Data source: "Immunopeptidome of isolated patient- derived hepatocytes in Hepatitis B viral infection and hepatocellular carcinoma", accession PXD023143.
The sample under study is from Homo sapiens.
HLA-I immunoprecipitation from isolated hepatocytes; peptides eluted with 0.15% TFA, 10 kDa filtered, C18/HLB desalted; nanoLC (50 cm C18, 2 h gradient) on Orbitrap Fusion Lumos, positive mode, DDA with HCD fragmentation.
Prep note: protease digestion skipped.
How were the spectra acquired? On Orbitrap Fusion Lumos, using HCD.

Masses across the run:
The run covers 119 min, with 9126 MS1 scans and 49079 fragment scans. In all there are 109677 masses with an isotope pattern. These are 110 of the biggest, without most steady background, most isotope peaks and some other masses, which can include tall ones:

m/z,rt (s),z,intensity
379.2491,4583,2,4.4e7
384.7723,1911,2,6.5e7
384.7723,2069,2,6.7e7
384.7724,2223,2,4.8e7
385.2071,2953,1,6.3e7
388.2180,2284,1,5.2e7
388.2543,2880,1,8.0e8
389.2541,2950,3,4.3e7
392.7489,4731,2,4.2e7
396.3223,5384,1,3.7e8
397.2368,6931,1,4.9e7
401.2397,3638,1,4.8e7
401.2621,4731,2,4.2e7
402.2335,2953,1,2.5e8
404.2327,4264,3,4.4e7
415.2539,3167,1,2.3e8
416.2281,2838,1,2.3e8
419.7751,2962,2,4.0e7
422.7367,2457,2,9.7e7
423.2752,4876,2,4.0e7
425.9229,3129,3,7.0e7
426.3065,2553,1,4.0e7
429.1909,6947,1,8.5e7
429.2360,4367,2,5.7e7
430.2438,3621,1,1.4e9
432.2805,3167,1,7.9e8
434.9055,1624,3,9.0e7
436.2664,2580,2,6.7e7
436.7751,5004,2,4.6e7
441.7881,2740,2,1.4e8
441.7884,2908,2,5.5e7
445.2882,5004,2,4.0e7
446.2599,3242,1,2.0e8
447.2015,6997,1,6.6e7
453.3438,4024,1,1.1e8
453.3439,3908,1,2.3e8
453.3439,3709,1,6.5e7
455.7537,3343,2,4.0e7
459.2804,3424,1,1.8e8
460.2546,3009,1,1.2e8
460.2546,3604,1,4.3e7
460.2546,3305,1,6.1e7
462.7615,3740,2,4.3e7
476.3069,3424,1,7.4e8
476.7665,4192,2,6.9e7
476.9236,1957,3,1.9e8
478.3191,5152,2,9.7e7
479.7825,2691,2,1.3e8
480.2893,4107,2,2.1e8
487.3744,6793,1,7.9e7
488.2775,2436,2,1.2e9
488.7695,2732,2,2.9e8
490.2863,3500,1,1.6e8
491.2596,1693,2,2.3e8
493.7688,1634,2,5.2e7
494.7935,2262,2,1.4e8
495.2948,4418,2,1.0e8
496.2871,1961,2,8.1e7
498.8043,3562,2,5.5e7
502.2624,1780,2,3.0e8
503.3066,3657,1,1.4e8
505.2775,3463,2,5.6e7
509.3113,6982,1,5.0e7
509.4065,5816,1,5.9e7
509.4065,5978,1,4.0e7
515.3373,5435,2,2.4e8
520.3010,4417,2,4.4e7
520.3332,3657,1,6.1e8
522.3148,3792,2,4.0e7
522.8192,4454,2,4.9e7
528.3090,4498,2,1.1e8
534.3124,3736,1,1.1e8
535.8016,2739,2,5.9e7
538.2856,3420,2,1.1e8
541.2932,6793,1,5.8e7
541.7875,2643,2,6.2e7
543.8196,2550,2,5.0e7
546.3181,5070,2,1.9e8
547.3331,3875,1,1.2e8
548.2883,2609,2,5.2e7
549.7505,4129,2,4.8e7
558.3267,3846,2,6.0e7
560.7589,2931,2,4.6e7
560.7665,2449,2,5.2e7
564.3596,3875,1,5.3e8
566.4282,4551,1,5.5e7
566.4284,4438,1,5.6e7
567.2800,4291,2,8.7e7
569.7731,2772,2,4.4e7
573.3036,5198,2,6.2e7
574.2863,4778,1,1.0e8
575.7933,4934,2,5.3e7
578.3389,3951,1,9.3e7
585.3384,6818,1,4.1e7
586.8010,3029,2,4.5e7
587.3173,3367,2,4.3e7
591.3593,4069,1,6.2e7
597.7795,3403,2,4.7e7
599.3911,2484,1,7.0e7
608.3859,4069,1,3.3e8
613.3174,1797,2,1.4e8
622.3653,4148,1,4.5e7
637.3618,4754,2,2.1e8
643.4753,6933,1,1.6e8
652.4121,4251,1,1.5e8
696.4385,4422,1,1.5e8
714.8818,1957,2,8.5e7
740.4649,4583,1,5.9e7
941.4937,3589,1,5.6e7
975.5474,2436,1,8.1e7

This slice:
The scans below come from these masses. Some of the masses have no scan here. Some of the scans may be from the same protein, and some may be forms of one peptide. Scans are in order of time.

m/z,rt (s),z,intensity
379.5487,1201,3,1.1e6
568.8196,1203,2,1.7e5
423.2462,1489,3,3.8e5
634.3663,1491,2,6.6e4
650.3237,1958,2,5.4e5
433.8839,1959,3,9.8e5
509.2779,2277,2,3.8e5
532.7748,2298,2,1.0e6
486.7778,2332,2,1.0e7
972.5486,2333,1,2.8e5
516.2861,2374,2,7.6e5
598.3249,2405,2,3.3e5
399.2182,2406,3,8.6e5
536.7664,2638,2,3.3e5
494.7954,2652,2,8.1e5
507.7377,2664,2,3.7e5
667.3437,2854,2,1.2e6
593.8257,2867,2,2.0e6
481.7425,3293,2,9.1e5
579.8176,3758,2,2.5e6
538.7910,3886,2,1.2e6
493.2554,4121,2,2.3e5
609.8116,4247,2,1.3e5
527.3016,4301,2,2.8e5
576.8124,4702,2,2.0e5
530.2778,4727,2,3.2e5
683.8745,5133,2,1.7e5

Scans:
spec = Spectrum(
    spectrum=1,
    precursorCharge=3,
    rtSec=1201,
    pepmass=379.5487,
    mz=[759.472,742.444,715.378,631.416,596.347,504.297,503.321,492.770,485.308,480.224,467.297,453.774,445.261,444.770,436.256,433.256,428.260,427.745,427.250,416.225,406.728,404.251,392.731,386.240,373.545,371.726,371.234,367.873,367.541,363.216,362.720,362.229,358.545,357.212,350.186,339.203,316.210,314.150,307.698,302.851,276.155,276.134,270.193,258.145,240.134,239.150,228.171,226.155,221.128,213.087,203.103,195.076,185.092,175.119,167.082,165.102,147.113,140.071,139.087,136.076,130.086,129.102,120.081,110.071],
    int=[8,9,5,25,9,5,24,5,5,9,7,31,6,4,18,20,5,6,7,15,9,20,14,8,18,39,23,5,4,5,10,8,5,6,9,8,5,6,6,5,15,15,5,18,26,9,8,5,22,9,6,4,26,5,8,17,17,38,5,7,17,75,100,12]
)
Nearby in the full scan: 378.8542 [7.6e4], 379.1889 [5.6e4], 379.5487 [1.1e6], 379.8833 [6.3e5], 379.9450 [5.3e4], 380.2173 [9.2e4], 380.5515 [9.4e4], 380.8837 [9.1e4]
Annotated peaks: 147.113 y1 +K; 276.155 y2 +E; 404.251 y3 +K; 503.321 y4 +V; 631.416 y5 +K; 316.210 y5++; 759.472 y6 +Q; 453.774 y7++ +F; 302.851 y7+++; 504.297 y8++ +T; 129.102 y1-H2O; 130.086 y1-NH3; 258.145 y2-H2O; 386.240 y3-H2O; 485.308 y4-H2O; 307.698 y5-NH3++; 742.444 y6-NH3; 371.234 y6-H2O++; 371.726 y6-NH3++; 444.770 y7-H2O++; 445.261 y7-NH3++; 213.087 b2-H2O; 715.378 b6-H2O; 203.103 a2; 373.545 prec-H2O+++; 228.171 int KV; 276.134 int FQ; 339.203 int VKE-H2O; 357.212 int VKE; 120.081 immonium F
Top hit: ETFQKVKEK, probability 0.99
From: Apolipoprotein C-I (APOC1, P02654)

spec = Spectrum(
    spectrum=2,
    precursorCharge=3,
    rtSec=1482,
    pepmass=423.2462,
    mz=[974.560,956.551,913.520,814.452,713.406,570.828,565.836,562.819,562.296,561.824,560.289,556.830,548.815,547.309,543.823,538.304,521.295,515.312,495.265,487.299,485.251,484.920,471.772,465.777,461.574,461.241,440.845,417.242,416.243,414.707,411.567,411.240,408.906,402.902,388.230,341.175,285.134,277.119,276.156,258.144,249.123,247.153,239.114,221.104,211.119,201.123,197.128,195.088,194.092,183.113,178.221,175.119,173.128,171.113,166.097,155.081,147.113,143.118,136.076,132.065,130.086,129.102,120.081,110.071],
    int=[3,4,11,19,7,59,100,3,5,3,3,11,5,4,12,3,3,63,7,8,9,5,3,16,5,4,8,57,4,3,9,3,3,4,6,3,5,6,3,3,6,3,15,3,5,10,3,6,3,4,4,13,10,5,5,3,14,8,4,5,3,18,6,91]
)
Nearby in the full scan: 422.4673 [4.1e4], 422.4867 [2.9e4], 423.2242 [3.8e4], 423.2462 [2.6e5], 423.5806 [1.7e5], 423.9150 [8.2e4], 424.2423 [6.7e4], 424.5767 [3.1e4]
Annotated peaks: 175.119 y1 +R; 388.230 y3 +VN; 487.299 y4 +V; 416.243 y7++ +TSR; 465.777 y8++ +V; 515.312 y9++ +V; 565.836 y10++ +T; 239.114 b2 +HT; 538.304 b5 +VVT; 547.309 b10++; 713.406 y6-NH3; 814.452 y7-NH3; 913.520 y8-NH3; 556.830 y10-H2O++; 221.104 b2-H2O; 211.119 a2; 417.242 prec-H2O+++; 173.128 int TV-CO; 183.113 int TV-H2O; 201.123 int TV; 110.071 immonium H
Top hit: HTVVTSRVVNR, probability 0.99
From: Inter-alpha-trypsin inhibitor heavy chain H4 (ITIH4, Q14624)

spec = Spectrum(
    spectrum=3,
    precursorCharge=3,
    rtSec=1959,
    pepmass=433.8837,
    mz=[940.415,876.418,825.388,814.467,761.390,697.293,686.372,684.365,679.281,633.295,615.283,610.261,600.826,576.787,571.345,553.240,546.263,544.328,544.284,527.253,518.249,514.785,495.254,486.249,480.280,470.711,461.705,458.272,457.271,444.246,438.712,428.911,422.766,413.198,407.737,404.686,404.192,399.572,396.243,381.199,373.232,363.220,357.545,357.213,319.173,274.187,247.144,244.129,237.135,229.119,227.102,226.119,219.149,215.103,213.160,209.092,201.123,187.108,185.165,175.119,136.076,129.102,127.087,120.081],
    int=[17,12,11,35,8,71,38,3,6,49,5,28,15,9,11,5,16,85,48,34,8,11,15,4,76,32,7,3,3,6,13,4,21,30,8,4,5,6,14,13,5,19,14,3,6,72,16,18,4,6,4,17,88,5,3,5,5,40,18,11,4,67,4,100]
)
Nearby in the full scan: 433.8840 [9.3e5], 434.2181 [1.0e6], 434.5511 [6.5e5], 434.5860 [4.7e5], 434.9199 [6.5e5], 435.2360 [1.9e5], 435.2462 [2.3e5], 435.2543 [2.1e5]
Annotated peaks: 175.119 y1 +R; 319.173 y3 +SG; 553.240 y5 +SM[Oxidation]; 610.261 y6 +G; 697.293 y7 +S; 825.388 y8 +K; 413.198 y8++; 940.415 y9 +D; 470.711 y9++; 527.253 y10++ +I; 576.787 y11++ +V; 247.144 b2 +FV; 546.263 y6-CH4SO; 633.295 y7-CH4SO; 679.281 y7-H2O; 761.390 y8-CH4SO; 381.199 y8-CH4SO++; 404.192 y8-H2O++; 404.686 y8-NH3++; 876.418 y9-CH4SO; 438.712 y9-CH4SO++; 461.705 y9-H2O++; 495.254 y10-CH4SO++; 518.249 y10-H2O++; 219.149 a2; 357.213 int IDK; 444.246 int IDKS; 120.081 immonium F
Top hit: FVIDKSGSM[Oxidation]SGR, probability 0.99
From: Inter-alpha-trypsin inhibitor heavy chain H4 (ITIH4, Q14624)

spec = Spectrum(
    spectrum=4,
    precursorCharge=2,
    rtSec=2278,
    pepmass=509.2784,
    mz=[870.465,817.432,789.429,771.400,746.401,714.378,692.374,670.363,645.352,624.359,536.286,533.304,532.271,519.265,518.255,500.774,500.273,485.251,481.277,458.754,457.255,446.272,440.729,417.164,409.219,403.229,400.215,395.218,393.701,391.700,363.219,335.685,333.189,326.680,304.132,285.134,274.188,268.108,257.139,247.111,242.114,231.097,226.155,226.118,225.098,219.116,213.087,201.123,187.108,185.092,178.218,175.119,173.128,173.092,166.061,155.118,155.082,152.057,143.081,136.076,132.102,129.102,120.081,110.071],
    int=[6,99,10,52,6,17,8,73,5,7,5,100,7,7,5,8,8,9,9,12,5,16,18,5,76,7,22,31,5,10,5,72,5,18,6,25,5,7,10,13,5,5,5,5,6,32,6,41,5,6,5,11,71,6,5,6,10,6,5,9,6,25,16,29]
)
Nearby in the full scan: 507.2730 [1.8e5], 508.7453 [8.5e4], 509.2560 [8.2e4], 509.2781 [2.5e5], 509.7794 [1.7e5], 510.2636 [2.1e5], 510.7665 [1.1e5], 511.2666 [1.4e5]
Annotated peaks: 175.119 y1 +R; 333.189 y3 +AS; 446.272 y4 +L; 533.304 y5 +S; 670.363 y6 +H; 335.685 y6++; 817.432 y7 +F; 409.219 y7++; 458.754 y8++ +V; 201.123 b2 +TV; 485.251 b4 +FH; 326.680 y6-H2O++; 400.215 y7-H2O++; 173.128 a2; 457.255 a4; 500.273 prec-H2O++; 225.098 int HS; 257.139 int FH-CO; 285.134 int FH; 110.071 immonium H; 120.081 immonium F; 500.774 prec-H2O++ isotope
Top hit: TVFHSLASR, probability 0.99
From: Fatty acid synthase (FASN, P49327)

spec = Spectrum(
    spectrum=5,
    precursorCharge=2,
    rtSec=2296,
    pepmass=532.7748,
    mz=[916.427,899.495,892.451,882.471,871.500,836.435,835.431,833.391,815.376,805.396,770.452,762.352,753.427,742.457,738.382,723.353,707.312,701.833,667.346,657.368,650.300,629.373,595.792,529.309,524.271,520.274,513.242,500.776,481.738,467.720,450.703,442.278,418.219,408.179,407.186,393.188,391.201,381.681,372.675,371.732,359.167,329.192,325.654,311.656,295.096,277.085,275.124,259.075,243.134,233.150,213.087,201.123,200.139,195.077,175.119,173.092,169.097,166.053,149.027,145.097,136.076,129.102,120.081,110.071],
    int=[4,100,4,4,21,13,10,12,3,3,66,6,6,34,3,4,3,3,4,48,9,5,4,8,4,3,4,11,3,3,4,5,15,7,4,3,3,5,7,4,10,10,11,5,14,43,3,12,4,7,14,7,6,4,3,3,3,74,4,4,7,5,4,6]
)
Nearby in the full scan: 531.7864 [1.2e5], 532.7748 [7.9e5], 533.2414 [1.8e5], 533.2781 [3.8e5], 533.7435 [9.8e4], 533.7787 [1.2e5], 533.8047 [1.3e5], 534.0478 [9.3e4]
Annotated peaks: 166.053 y1 +M[Oxidation]; 295.096 y2 +E; 408.179 y3 +L; 892.451 y7; 173.092 b2 +TA; 329.192 b3 +R; 442.278 b4 +I; 529.309 b5 +S; 657.368 b6 +Q; 770.452 b7 +L; 899.495 b8 +E; 277.085 y2-H2O; 753.427 b7-NH3; 882.471 b8-NH3; 145.097 a2; 629.373 a6; 742.457 a7; 871.500 a8; 500.776 prec-CH4SO++; 201.123 int IS; 243.134 int LE
Top hit: TARISQLEM[Oxidation], probability 0.99
From: Moesin (MSN, P26038)

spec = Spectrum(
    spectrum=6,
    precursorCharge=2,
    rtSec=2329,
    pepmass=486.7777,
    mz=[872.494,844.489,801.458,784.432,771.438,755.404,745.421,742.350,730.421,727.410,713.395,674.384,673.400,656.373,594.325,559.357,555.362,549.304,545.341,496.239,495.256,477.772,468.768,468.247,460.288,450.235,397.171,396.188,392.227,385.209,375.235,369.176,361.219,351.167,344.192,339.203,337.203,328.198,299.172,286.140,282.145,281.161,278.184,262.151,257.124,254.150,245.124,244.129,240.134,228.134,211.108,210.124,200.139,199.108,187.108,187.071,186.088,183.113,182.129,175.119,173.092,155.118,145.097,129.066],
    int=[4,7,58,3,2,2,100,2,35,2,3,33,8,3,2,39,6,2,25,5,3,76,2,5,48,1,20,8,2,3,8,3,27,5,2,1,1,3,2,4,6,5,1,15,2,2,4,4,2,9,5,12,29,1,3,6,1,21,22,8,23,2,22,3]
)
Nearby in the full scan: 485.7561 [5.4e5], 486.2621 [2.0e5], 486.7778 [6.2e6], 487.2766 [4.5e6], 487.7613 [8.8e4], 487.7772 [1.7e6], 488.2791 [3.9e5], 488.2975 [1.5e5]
Annotated peaks: 175.119 y1 +R; 262.151 y2 +S; 361.219 y3 +V; 460.288 y4 +V; 559.357 y5 +V; 674.384 y6 +D; 745.421 y7 +A; 844.489 y8 +V; 228.134 b2 +QV; 299.172 b3 +A; 245.124 y2-NH3; 344.192 y3-NH3; 656.373 y6-H2O; 727.410 y7-H2O; 210.124 b2-H2O; 211.108 b2-NH3; 281.161 b3-H2O; 282.145 b3-NH3; 396.188 b4-H2O; 397.171 b4-NH3; 495.256 b5-H2O; 496.239 b5-NH3; 594.325 b6-H2O; 200.139 a2; 477.772 prec-H2O++; 187.071 int AD; 187.108 int VS; 286.140 int VAD; 385.209 int VADV
Top hit: QVADVVVSR, probability 0.99
From: Fatty acid synthase (FASN, P49327)

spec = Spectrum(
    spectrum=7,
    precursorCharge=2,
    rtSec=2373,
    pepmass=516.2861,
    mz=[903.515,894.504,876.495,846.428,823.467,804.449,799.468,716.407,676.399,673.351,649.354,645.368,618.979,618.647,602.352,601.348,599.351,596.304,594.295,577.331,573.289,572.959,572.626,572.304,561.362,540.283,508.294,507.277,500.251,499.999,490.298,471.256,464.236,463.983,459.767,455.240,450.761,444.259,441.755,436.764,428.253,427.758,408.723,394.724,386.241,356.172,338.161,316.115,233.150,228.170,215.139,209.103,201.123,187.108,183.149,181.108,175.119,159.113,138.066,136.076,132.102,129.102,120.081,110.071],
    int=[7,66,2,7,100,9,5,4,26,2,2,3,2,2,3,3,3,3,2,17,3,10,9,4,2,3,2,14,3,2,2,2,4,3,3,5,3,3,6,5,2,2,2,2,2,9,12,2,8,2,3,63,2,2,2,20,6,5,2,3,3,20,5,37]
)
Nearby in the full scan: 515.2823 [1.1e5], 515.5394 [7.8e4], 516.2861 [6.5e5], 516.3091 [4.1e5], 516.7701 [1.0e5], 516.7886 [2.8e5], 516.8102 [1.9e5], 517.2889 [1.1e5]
Annotated peaks: 175.119 y1 +R; 490.298 y4 +TLT; 577.331 y5 +S; 676.399 y6 +V; 823.467 y7 +F; 894.504 y8 +A; 209.103 b2 +HA; 356.172 b3 +F; 455.240 b4 +V; 876.495 y8-H2O; 338.161 b3-H2O; 181.108 a2; 507.277 prec-H2O++; 159.113 int VS-CO; 187.108 int VS; 215.139 int TL; 110.071 immonium H; 120.081 immonium F
Top hit: HAFVSTLTR, probability 0.99
From: Fatty acid synthase (FASN, P49327)

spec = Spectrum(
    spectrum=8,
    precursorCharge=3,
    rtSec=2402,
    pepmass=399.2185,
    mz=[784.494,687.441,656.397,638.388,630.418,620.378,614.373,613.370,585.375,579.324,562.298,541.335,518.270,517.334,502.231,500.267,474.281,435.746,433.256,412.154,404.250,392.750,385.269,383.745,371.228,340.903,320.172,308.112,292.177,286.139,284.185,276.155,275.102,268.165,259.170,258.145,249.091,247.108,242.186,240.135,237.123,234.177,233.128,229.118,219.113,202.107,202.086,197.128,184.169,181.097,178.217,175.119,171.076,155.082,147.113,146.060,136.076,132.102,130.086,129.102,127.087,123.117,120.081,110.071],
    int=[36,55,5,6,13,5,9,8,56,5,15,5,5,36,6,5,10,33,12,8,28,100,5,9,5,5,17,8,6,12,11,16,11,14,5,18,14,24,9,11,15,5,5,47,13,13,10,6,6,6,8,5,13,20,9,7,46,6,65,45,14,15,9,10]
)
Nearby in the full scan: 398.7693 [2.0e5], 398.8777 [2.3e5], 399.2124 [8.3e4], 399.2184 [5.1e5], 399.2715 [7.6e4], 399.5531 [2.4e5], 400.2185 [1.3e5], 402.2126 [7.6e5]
Annotated peaks: 147.113 y1 +K; 276.155 y2 +E; 404.250 y3 +K; 517.334 y4 +I; 259.170 y4++; 630.418 y5 +I; 687.441 y6 +G; 784.494 y7 +P; 392.750 y7++; 474.281 y8++ +Y; 249.091 b2 +M[Oxidation]T; 412.154 b3 +Y; 129.102 y1-H2O; 130.086 y1-NH3; 258.145 y2-H2O; 383.745 y7-H2O++; 502.231 b5-CH4SO; 127.087 int PG-CO; 155.082 int PG; 242.186 int IK; 268.165 int PGI; 371.228 int IKE; 638.388 int PGIIKE; 136.076 immonium Y
Top hit: M[Oxidation]TYPGIIKEK, probability 0.99
From: Inter-alpha-trypsin inhibitor heavy chain H4 (ITIH4, Q14624)

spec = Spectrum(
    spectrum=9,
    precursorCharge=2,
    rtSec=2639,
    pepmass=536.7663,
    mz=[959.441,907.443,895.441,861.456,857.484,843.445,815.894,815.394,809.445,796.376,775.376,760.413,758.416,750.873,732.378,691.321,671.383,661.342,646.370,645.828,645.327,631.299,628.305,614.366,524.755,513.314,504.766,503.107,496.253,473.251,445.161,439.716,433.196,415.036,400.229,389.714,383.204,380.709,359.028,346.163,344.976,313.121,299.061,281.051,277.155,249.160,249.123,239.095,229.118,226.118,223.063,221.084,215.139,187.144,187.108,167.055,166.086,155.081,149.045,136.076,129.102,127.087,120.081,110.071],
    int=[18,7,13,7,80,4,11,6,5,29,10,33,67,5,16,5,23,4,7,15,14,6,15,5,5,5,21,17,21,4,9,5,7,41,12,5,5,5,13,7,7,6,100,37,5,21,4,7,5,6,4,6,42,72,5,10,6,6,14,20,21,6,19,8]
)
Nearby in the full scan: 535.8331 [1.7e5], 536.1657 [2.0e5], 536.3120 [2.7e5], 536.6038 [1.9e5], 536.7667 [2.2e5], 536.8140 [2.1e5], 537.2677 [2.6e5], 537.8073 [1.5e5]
Annotated peaks: 166.086 y1 +F; 313.121 y2 +M[Oxidation]; 796.376 y7; 959.441 y8 +Y; 277.155 b2 +IY; 646.370 b6; 760.413 b7 +N; 380.709 b7++; 907.443 b8 +M[Oxidation]; 249.123 y2-CH4SO; 661.342 y6-CH4SO; 732.378 y7-CH4SO; 895.441 y8-CH4SO; 843.445 b8-CH4SO; 249.160 a2; 504.766 prec-CH4SO++; 120.081 immonium F; 136.076 immonium Y
Top hit: IYARAANM[Oxidation]F, probability 0.99
From: Alpha-soluble NSF attachment protein (NAPA, P54920)

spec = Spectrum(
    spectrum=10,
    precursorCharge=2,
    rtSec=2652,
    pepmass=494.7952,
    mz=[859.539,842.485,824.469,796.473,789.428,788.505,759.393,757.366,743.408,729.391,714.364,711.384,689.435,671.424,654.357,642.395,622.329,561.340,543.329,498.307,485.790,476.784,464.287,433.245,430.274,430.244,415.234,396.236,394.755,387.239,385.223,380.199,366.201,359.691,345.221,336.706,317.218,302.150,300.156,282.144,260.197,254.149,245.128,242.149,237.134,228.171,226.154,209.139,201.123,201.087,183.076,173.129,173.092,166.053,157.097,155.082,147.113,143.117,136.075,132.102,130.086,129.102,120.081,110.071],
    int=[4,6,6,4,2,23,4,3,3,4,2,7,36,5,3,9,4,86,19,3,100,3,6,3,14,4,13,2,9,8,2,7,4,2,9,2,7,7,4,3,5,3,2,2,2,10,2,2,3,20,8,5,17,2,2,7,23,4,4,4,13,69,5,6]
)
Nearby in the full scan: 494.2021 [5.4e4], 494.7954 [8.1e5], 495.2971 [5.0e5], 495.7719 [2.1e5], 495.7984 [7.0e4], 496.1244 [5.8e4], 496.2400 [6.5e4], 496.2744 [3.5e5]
Annotated peaks: 147.113 y1 +K; 260.197 y2 +L; 317.218 y3 +G; 464.287 y4 +F; 561.340 y5 +P; 689.435 y6 +K; 345.221 y6++; 788.505 y7 +V; 394.755 y7++; 859.539 y8 +A; 430.274 y8++; 201.087 b2 +EA; 300.156 b3 +V; 729.391 b7; 842.485 b8 +L; 129.102 y1-H2O; 130.086 y1-NH3; 336.706 y6-NH3++; 183.076 b2-H2O; 282.144 b3-H2O; 254.149 b5-H2O++; 654.357 b6-H2O; 711.384 b7-H2O; 824.469 b8-H2O; 173.092 a2; 485.790 prec-H2O++; 226.154 int KP; 228.171 int VK; 245.128 int PF; 302.150 int PFG; 415.234 int PFGL; 430.244 int KPFG; 120.081 immonium F
Top hit: EAVKPFGLK, probability 0.99
From: Fatty acid synthase (FASN, P49327)

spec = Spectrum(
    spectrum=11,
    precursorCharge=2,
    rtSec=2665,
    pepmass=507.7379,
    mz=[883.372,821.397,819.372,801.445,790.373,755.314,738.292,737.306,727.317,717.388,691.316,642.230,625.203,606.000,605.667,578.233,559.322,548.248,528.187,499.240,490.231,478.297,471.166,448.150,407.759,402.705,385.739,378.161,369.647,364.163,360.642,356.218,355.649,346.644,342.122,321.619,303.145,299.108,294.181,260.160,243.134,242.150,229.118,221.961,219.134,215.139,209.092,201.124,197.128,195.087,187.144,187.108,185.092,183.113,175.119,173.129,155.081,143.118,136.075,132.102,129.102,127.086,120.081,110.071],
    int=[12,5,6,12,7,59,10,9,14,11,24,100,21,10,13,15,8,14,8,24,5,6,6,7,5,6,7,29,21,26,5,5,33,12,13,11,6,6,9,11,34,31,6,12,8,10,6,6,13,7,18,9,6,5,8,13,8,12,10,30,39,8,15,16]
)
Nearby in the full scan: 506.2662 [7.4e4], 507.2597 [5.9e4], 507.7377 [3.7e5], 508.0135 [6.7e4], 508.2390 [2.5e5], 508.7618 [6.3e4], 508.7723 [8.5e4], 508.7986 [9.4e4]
Annotated peaks: 132.102 y1 +L; 260.160 y2 +Q; 195.087 b2 +GH; 342.122 b3 +M[Oxidation]; 471.166 b4 +E; 528.187 b5 +G; 642.230 b6 +N; 321.619 b6++; 755.314 b7 +L; 378.161 b7++; 883.372 b8 +Q; 242.150 y2-H2O; 243.134 y2-NH3; 356.218 y3-NH3; 578.233 b6-CH4SO; 625.203 b6-NH3; 691.316 b7-CH4SO; 737.306 b7-H2O; 738.292 b7-NH3; 369.647 b7-NH3++; 819.372 b8-CH4SO; 727.317 a7; 448.150 int M[Oxidation]EGN; 110.071 immonium H
Top hit: GHM[Oxidation]EGNLQL, probability 0.99
From: Pleckstrin homology domain-containing family M member 2 (PLEKHM2, Q8IWE5)

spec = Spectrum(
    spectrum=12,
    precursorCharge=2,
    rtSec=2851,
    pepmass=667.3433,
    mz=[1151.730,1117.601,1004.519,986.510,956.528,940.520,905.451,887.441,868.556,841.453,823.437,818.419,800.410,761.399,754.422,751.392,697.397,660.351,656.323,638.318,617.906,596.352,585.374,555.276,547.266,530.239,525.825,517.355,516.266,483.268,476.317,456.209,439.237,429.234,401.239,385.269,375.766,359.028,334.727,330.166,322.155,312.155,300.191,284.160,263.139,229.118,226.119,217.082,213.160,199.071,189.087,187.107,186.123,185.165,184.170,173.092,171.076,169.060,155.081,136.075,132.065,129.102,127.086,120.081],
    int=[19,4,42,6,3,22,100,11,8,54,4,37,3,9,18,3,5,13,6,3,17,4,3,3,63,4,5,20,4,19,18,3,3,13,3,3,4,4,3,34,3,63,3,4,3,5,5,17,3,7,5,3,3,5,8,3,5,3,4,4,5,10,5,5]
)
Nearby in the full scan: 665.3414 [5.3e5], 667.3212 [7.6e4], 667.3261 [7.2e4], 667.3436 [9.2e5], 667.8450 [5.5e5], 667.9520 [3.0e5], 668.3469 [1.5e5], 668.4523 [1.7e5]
Annotated peaks: 322.155 y2 +RM[Oxidation]; 547.266 y4 +PQ; 660.351 y5 +L; 761.399 y6 +T; 818.419 y7 +G; 905.451 y8 +S; 1004.519 y9 +V; 1117.601 y10 +I; 217.082 b2 +DT; 330.166 b3 +I; 429.234 b4 +V; 516.266 b5 +S; 483.268 y4-CH4SO; 530.239 y4-NH3; 596.352 y5-CH4SO; 697.397 y6-CH4SO; 754.422 y7-CH4SO; 800.410 y7-H2O; 841.453 y8-CH4SO; 887.441 y8-H2O; 940.520 y9-CH4SO; 986.510 y9-H2O; 199.071 b2-H2O; 312.155 b3-H2O; 555.276 b6-H2O; 656.323 b7-H2O; 189.087 a2; 401.239 a4; 185.165 int IV-CO; 187.107 int VS; 213.160 int IV; 226.119 int PQ; 300.191 int IVS
Top hit: DTIVSGTLPQRM[Oxidation], probability 0.99
From: Fatty acid synthase (FASN, P49327)

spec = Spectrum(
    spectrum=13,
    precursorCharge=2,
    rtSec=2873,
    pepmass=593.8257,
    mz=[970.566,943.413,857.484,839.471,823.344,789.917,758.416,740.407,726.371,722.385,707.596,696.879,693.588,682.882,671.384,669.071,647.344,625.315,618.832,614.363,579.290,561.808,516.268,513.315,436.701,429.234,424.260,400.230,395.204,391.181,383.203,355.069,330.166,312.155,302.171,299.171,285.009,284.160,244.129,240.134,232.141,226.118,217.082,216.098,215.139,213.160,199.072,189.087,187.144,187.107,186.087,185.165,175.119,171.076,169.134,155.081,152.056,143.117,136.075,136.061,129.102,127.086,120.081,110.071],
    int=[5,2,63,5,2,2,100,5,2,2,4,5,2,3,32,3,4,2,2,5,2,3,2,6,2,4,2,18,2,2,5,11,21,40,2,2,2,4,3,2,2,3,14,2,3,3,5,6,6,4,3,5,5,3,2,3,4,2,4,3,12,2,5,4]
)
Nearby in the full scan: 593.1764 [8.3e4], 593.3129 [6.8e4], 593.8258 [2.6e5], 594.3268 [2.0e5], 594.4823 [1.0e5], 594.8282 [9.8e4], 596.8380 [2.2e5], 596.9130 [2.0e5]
Relative to scan 12, this peptide measures about 147.04 Da lighter. The peaks in common include scan 12's b2, b3, b4 and b5. Shifted by that mass: that scan's y2 to 175.119 (y1 here), y4 to 400.230 (y3 here), y5 to 513.315 (y4 here), y6 to 614.363 (y5 here), y7 to 671.384 (y6 here).
Annotated peaks: 175.119 y1 +R; 400.230 y3 +PQ; 513.315 y4 +L; 614.363 y5 +T; 671.384 y6 +G; 758.416 y7 +S; 857.484 y8 +V; 970.566 y9 +I; 217.082 b2 +DT; 330.166 b3 +I; 429.234 b4 +V; 516.268 b5 +S; 383.203 y3-NH3; 299.171 y5-NH3++; 740.407 y7-H2O; 839.471 y8-H2O; 199.072 b2-H2O; 312.155 b3-H2O; 189.087 a2; 302.171 a3; 185.165 int IV-CO; 187.107 int VS; 187.144 int TI-CO; 213.160 int IV; 215.139 int TI; 226.118 int PQ; 244.129 int VSG
Top hit: DTIVSGTLPQR, probability 0.99
From: Fatty acid synthase (FASN, P49327)

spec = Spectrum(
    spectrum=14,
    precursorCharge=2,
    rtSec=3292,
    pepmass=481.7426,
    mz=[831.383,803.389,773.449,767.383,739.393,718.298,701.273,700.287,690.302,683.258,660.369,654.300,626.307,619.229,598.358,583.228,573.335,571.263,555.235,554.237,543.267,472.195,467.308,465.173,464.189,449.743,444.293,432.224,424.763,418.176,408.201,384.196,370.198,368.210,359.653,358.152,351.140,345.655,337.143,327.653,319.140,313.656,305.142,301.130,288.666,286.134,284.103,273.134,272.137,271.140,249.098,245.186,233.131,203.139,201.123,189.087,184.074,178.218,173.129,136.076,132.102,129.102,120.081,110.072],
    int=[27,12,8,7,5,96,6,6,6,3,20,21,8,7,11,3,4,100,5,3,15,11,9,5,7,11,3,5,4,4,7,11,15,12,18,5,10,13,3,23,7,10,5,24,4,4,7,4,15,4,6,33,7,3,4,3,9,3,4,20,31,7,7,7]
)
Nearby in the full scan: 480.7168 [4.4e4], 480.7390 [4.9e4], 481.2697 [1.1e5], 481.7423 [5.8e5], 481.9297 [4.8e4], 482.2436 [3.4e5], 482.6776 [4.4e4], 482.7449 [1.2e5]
Annotated peaks: 132.102 y1 +L; 245.186 y2 +L; 301.130 b2 +YH; 358.152 b3 +G; 472.195 b4 +N; 571.263 b5 +V; 286.134 b5++; 718.298 b6 +M[Oxidation]; 359.653 b6++; 831.383 b7 +L; 598.358 y6-CH4SO; 554.237 b5-NH3; 654.300 b6-CH4SO; 700.287 b6-H2O; 701.273 b6-NH3; 351.140 b6-NH3++; 767.383 b7-CH4SO; 273.134 a2; 543.267 a5; 690.302 a6; 803.389 a7; 449.743 prec-CH4SO++; 271.140 int GNV; 408.201 int HGNV; 418.176 int GNVM[Oxidation]; 110.072 immonium H; 136.076 immonium Y
Top hit: YHGNVM[Oxidation]LL, probability 0.99
From: Fatty acid synthase (FASN, P49327)

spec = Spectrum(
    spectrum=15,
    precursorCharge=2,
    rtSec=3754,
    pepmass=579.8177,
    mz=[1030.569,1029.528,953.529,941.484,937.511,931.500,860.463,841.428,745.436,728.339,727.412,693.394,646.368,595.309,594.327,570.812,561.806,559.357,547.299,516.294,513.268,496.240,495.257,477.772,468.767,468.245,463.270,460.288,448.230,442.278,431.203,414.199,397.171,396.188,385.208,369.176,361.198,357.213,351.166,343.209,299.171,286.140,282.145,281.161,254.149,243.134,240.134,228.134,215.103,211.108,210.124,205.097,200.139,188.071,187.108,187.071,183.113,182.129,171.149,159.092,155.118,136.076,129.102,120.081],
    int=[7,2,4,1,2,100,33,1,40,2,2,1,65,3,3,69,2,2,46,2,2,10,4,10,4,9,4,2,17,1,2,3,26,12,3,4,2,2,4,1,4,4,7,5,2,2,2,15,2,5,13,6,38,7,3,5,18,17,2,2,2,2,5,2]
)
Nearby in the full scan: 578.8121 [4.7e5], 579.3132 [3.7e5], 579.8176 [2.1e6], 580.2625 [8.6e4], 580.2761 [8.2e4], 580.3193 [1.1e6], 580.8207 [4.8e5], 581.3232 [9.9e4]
Compared with scan 6, the neutral mass is about 186.08 Da heavier. Shared peaks include scan 6's b2 and b3. Moved by the same mass: scan 6's y1 to 361.198 (y2 here), y2 to 448.230 (y3 here), y3 to 547.299 (y4 here), y4 to 646.368 (y5 here), y5 to 745.436 (y6 here).
Annotated peaks: 205.097 y1 +W; 361.198 y2 +R; 448.230 y3 +S; 547.299 y4 +V; 646.368 y5 +V; 745.436 y6 +V; 860.463 y7 +D; 931.500 y8 +A; 1030.569 y9 +V; 228.134 b2 +QV; 299.171 b3 +A; 414.199 b4 +D; 513.268 b5 +V; 477.772 b9++; 431.203 y3-NH3; 210.124 b2-H2O; 211.108 b2-NH3; 281.161 b3-H2O; 282.145 b3-NH3; 396.188 b4-H2O; 397.171 b4-NH3; 495.257 b5-H2O; 496.240 b5-NH3; 594.327 b6-H2O; 595.309 b6-NH3; 693.394 b7-H2O; 937.511 b9-NH3; 468.767 b9-H2O++; 200.139 a2; 570.812 prec-H2O++; 187.071 int AD; 187.108 int VS; 215.103 int DV; 286.140 int VAD; 343.209 int VSR; 385.208 int VADV; 442.278 int VVSR; 159.092 immonium W
Top hit: QVADVVVSRW, probability 0.99
From: Fatty acid synthase (FASN, P49327)

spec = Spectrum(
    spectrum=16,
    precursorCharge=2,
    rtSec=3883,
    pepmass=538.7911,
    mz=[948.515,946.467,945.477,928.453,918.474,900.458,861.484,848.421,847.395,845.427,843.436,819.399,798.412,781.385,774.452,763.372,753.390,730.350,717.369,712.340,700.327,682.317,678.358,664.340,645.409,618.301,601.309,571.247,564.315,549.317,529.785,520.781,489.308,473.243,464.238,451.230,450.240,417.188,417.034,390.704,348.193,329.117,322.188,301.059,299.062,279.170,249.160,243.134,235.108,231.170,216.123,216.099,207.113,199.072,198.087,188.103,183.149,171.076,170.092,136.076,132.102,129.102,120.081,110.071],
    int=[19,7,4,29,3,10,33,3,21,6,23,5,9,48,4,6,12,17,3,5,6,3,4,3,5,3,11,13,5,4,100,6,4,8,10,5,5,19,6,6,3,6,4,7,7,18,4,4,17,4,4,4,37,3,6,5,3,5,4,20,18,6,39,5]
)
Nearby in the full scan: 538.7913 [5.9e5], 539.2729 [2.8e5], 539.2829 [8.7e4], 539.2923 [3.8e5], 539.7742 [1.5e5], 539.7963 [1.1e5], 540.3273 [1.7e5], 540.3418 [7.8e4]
Annotated peaks: 132.102 y1 +L; 279.170 y2 +F; 489.308 y4 +PL; 645.409 y5 +R; 774.452 y6 +E; 861.484 y7 +S; 948.515 y8 +S; 216.099 b2 +QS; 798.412 b7; 945.477 b8 +F; 473.243 b8++; 198.087 b2-H2O; 199.072 b2-NH3; 571.247 b5-NH3; 781.385 b7-NH3; 390.704 b7-H2O++; 928.453 b8-NH3; 464.238 b8-H2O++; 188.103 a2; 529.785 prec-H2O++; 120.081 immonium F
Top hit: QSSERPLFL, probability 0.99
From: Fatty acid synthase (FASN, P49327)
Probable co-eluting peptide: AYLEAIHNF (2+), giving 235.108 b2; 348.193 b3; 417.188 y3; 601.309 y5; 730.350 y6; 843.436 y7

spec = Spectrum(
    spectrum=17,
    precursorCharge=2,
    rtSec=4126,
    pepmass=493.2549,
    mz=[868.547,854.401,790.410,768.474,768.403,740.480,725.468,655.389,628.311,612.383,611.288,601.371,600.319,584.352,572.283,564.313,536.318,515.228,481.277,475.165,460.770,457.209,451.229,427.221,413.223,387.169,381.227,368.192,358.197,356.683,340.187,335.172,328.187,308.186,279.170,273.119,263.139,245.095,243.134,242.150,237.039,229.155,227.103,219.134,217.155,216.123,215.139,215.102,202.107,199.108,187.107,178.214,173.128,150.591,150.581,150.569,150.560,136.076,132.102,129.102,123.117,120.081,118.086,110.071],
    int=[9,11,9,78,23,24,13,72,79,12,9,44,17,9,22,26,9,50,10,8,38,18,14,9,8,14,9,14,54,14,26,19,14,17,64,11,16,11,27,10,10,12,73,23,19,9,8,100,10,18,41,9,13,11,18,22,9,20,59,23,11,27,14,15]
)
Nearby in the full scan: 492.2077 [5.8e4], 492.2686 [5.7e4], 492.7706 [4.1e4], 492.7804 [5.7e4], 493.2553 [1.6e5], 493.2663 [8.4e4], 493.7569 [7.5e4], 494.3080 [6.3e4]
Annotated peaks: 132.102 y1 +L; 358.197 y3 +PE; 245.095 b2 +M[Oxidation]P; 387.169 b4 +AA; 515.228 b5 +Q; 628.311 b6 +L; 854.401 b8 +PE; 243.134 y2-H2O; 340.187 y3-H2O; 451.229 b5-CH4SO; 564.313 b6-CH4SO; 611.288 b6-NH3; 790.410 b8-CH4SO; 600.319 a6; 368.192 int PAAQ; 481.277 int PAAQL
Top hit: M[Oxidation]PAAQLPEL, probability 0.99
From: Vitamin D-binding protein (GC, P02774)

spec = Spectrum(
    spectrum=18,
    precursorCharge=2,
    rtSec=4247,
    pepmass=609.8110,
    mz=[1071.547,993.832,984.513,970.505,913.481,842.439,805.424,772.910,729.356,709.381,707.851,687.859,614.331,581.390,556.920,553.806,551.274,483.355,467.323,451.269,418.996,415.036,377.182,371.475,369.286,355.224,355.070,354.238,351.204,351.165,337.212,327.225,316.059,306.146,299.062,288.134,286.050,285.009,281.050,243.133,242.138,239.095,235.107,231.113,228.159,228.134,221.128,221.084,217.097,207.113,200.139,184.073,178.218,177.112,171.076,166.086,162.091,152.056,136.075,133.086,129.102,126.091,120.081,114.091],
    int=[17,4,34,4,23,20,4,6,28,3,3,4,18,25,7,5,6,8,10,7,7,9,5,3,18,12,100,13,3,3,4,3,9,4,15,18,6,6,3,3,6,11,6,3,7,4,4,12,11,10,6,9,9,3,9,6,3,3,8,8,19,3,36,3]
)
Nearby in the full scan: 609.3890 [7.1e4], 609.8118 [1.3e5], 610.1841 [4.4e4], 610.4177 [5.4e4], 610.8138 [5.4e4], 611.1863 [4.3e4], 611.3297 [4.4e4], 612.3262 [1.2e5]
Annotated peaks: 451.269 y3 +YLR; 614.331 y4 +Y; 729.356 y5 +D; 842.439 y6 +I; 913.481 y7 +A; 984.513 y8 +A; 1071.547 y9 +S; 235.107 b2 +FS; 306.146 b3 +A; 377.182 b4 +A; 217.097 b2-H2O; 288.134 b3-H2O; 207.113 a2; 120.081 immonium F; 136.075 immonium Y
Top hit: FSAAIDYYLR, probability 0.99
From: Mitochondrial import inner membrane translocase subunit Tim22 (TIMM22, Q9Y584)

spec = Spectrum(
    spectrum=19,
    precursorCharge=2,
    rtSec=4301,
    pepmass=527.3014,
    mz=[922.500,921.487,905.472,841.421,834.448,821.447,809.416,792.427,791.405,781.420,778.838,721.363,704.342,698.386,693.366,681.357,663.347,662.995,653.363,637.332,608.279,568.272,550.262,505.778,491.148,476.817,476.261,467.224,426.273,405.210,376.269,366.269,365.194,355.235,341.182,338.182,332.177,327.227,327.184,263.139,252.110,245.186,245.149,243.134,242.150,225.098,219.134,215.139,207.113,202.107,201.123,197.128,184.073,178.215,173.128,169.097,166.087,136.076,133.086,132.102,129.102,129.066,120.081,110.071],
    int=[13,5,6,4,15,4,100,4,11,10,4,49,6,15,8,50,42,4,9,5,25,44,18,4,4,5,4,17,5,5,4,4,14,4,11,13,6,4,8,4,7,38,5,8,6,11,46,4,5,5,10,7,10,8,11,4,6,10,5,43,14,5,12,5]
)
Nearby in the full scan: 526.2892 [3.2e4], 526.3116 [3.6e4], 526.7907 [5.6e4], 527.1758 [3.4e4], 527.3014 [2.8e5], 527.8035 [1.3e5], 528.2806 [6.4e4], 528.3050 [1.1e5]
Annotated peaks: 132.102 y1 +L; 245.186 y2 +L; 225.098 b2 +SH; 338.182 b3 +L; 467.224 b4 +E; 568.272 b5 +T; 681.357 b6 +L; 341.182 b6++; 809.416 b7 +Q; 405.210 b7++; 922.500 b8 +L; 355.235 y3-H2O; 550.262 b5-H2O; 663.347 b6-H2O; 332.177 b6-H2O++; 791.405 b7-H2O; 905.472 b8-NH3; 653.363 a6; 781.420 a7; 197.128 int TL-H2O; 215.139 int TL; 242.150 int LQ; 243.134 int LE; 110.071 immonium H
Top hit: SHLETLQLL, probability 0.99
From: Beta-1,3-N-acetylglucosaminyltransferase manic fringe (MFNG, O00587)
Probable co-eluting peptide: NHIQDLISL (2+), giving 219.134 y2; 252.110 b2; 365.194 b3; 608.279 b5; 721.363 b6; 834.448 b7

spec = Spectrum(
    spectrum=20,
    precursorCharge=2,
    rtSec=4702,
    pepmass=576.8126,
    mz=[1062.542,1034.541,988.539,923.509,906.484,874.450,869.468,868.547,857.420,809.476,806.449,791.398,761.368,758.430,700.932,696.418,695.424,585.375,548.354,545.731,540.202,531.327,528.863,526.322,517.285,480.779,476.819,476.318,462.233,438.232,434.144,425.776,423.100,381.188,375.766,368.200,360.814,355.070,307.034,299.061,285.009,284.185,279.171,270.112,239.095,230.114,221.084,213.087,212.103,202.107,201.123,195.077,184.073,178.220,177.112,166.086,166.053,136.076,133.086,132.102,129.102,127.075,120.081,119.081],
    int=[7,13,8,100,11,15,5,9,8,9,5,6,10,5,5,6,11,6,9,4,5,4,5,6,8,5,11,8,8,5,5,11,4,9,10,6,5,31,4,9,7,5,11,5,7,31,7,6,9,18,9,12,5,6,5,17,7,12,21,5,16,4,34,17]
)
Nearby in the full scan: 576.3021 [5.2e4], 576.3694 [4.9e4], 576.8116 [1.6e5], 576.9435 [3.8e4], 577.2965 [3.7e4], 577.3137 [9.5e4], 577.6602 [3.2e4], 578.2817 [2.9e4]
Annotated peaks: 166.086 y1 +F; 279.171 y2 +L; 548.354 y4 +RL; 695.424 y5 +F; 923.509 y7 +NN; 230.114 b2 +TQ; 761.368 b6; 381.188 b6++; 874.450 b7 +L; 531.327 y4-NH3; 906.484 y7-NH3; 1034.541 y8-NH3; 212.103 b2-H2O; 213.087 b2-NH3; 857.420 b7-NH3; 120.081 immonium F
Top hit: TQNNFRLLF, probability 0.99
From: Inter-alpha-trypsin inhibitor heavy chain H4 (ITIH4, Q14624)

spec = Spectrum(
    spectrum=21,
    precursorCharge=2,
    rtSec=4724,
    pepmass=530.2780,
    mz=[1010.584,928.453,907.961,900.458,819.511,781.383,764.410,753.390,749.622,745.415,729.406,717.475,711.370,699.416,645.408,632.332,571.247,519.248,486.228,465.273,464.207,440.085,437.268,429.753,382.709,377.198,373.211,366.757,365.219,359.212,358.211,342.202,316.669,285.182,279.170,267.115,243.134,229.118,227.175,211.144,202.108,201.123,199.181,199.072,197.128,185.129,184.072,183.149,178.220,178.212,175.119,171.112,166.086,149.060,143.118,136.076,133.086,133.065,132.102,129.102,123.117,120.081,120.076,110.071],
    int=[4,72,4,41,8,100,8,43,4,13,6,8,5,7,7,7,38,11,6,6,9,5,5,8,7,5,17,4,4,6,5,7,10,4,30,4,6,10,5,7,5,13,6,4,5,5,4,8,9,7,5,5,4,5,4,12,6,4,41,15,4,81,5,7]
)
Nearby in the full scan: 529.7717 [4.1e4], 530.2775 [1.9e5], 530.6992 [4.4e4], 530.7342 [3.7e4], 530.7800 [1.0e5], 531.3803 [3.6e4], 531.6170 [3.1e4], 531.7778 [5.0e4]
Against scan 16, this peptide measures about 17.03 Da lighter. Recurring here: that scan's y1, y2 and y5. Moved by the same mass: scan 16's b2 to 199.072, b7 to 781.383, b8 to 928.453.
Annotated peaks: 132.102 y1 +L; 279.170 y2 +F; 645.408 y5 +RPL; 199.072 b2 +[Gln->pyro-Glu]-QS; 571.247 b5 +SER; 781.383 b7 +PL; 928.453 b8 +F; 753.390 a7; 900.458 a8; 183.149 int PL-CO; 211.144 int PL; 358.211 int PLF; 120.081 immonium F
Top hit: [Gln->pyro-Glu]-QSSERPLFL, probability 0.98
From: Fatty acid synthase (FASN, P49327)

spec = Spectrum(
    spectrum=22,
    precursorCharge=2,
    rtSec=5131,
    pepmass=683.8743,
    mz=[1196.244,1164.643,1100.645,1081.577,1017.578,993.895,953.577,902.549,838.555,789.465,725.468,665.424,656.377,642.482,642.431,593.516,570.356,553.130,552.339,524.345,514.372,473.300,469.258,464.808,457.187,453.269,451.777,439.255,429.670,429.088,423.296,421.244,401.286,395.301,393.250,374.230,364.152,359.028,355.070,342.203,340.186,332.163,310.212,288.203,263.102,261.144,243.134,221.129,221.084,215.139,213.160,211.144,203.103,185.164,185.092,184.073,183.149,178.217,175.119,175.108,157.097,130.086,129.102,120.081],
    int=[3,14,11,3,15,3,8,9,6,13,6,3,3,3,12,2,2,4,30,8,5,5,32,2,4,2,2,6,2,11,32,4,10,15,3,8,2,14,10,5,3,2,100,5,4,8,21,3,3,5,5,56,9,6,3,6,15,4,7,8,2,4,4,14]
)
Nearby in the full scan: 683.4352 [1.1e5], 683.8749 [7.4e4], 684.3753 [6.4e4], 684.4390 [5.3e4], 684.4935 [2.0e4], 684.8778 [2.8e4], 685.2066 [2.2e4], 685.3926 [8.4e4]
Annotated peaks: 175.119 y1 +R; 288.203 y2 +L; 401.286 y3 +L; 514.372 y4 +I; 642.431 y5 +Q; 789.465 y6 +M[Oxidation]; 902.549 y7 +L; 451.777 y7++; 1017.578 y8 +D; 1164.643 y9 +F; 203.103 b2 +TT; 725.468 y6-CH4SO; 838.555 y7-CH4SO; 953.577 y8-CH4SO; 1100.645 y9-CH4SO; 185.092 b2-H2O; 332.163 b3-H2O; 175.108 a2; 364.152 int TFD; 120.081 immonium F
Top hit: TTFDLM[Oxidation]QILLR, probability 0.99
From: Mitochondrial coenzyme A transporter SLC25A42 (SLC25A42, Q86VD7)

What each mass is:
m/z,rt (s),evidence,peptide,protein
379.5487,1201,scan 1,ETFQKVKEK,APOC1
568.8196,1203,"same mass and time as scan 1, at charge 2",ETFQKVKEK,APOC1
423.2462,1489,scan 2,HTVVTSRVVNR,ITIH4
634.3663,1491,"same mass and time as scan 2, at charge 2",HTVVTSRVVNR,ITIH4
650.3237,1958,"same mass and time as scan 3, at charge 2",FVIDKSGSM[Oxidation]SGR,ITIH4
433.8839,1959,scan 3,FVIDKSGSM[Oxidation]SGR,ITIH4
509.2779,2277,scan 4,TVFHSLASR,FASN
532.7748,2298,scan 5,TARISQLEM[Oxidation],MSN
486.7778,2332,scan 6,QVADVVVSR,FASN
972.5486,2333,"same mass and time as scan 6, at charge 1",QVADVVVSR,FASN
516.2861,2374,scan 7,HAFVSTLTR,FASN
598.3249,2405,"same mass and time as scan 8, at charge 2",M[Oxidation]TYPGIIKEK,ITIH4
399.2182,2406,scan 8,M[Oxidation]TYPGIIKEK,ITIH4
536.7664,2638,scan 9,IYARAANM[Oxidation]F,NAPA
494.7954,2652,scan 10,EAVKPFGLK,FASN
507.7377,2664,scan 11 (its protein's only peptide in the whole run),GHM[Oxidation]EGNLQL,PLEKHM2 (rests on one peptide)
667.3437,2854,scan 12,DTIVSGTLPQRM[Oxidation],FASN
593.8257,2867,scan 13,DTIVSGTLPQR,FASN
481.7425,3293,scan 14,YHGNVM[Oxidation]LL,FASN
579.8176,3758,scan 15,QVADVVVSRW,FASN
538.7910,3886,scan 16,QSSERPLFL,FASN
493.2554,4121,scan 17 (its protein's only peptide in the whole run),M[Oxidation]PAAQLPEL,GC (rests on one peptide)
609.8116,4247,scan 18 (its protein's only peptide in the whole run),FSAAIDYYLR,TIMM22 (rests on one peptide)
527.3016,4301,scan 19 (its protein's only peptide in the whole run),SHLETLQLL,MFNG (rests on one peptide)
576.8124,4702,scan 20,TQNNFRLLF,ITIH4
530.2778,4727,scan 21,[Gln->pyro-Glu]-QSSERPLFL,FASN
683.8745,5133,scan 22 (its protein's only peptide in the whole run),TTFDLM[Oxidation]QILLR,SLC25A42 (rests on one peptide)

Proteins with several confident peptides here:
- Scans 2, 3, 8 and 20: 4 peptides of Inter-alpha-trypsin inhibitor heavy chain H4 (ITIH4, Q14624). These scans cover residues 50-60, 89-98, 277-288 and 478-486 of its 930 residues.
- Scans 4, 6, 7, 10, 12, 13, 14, 15, 16 and 21: 9 peptides of Fatty acid synthase (FASN, P49327). These scans cover residues 525-533, 1074-1083, 1530-1538, 2077-2088, 2238-2246, 2255-2263 and 2439-2446 of its 2511 residues.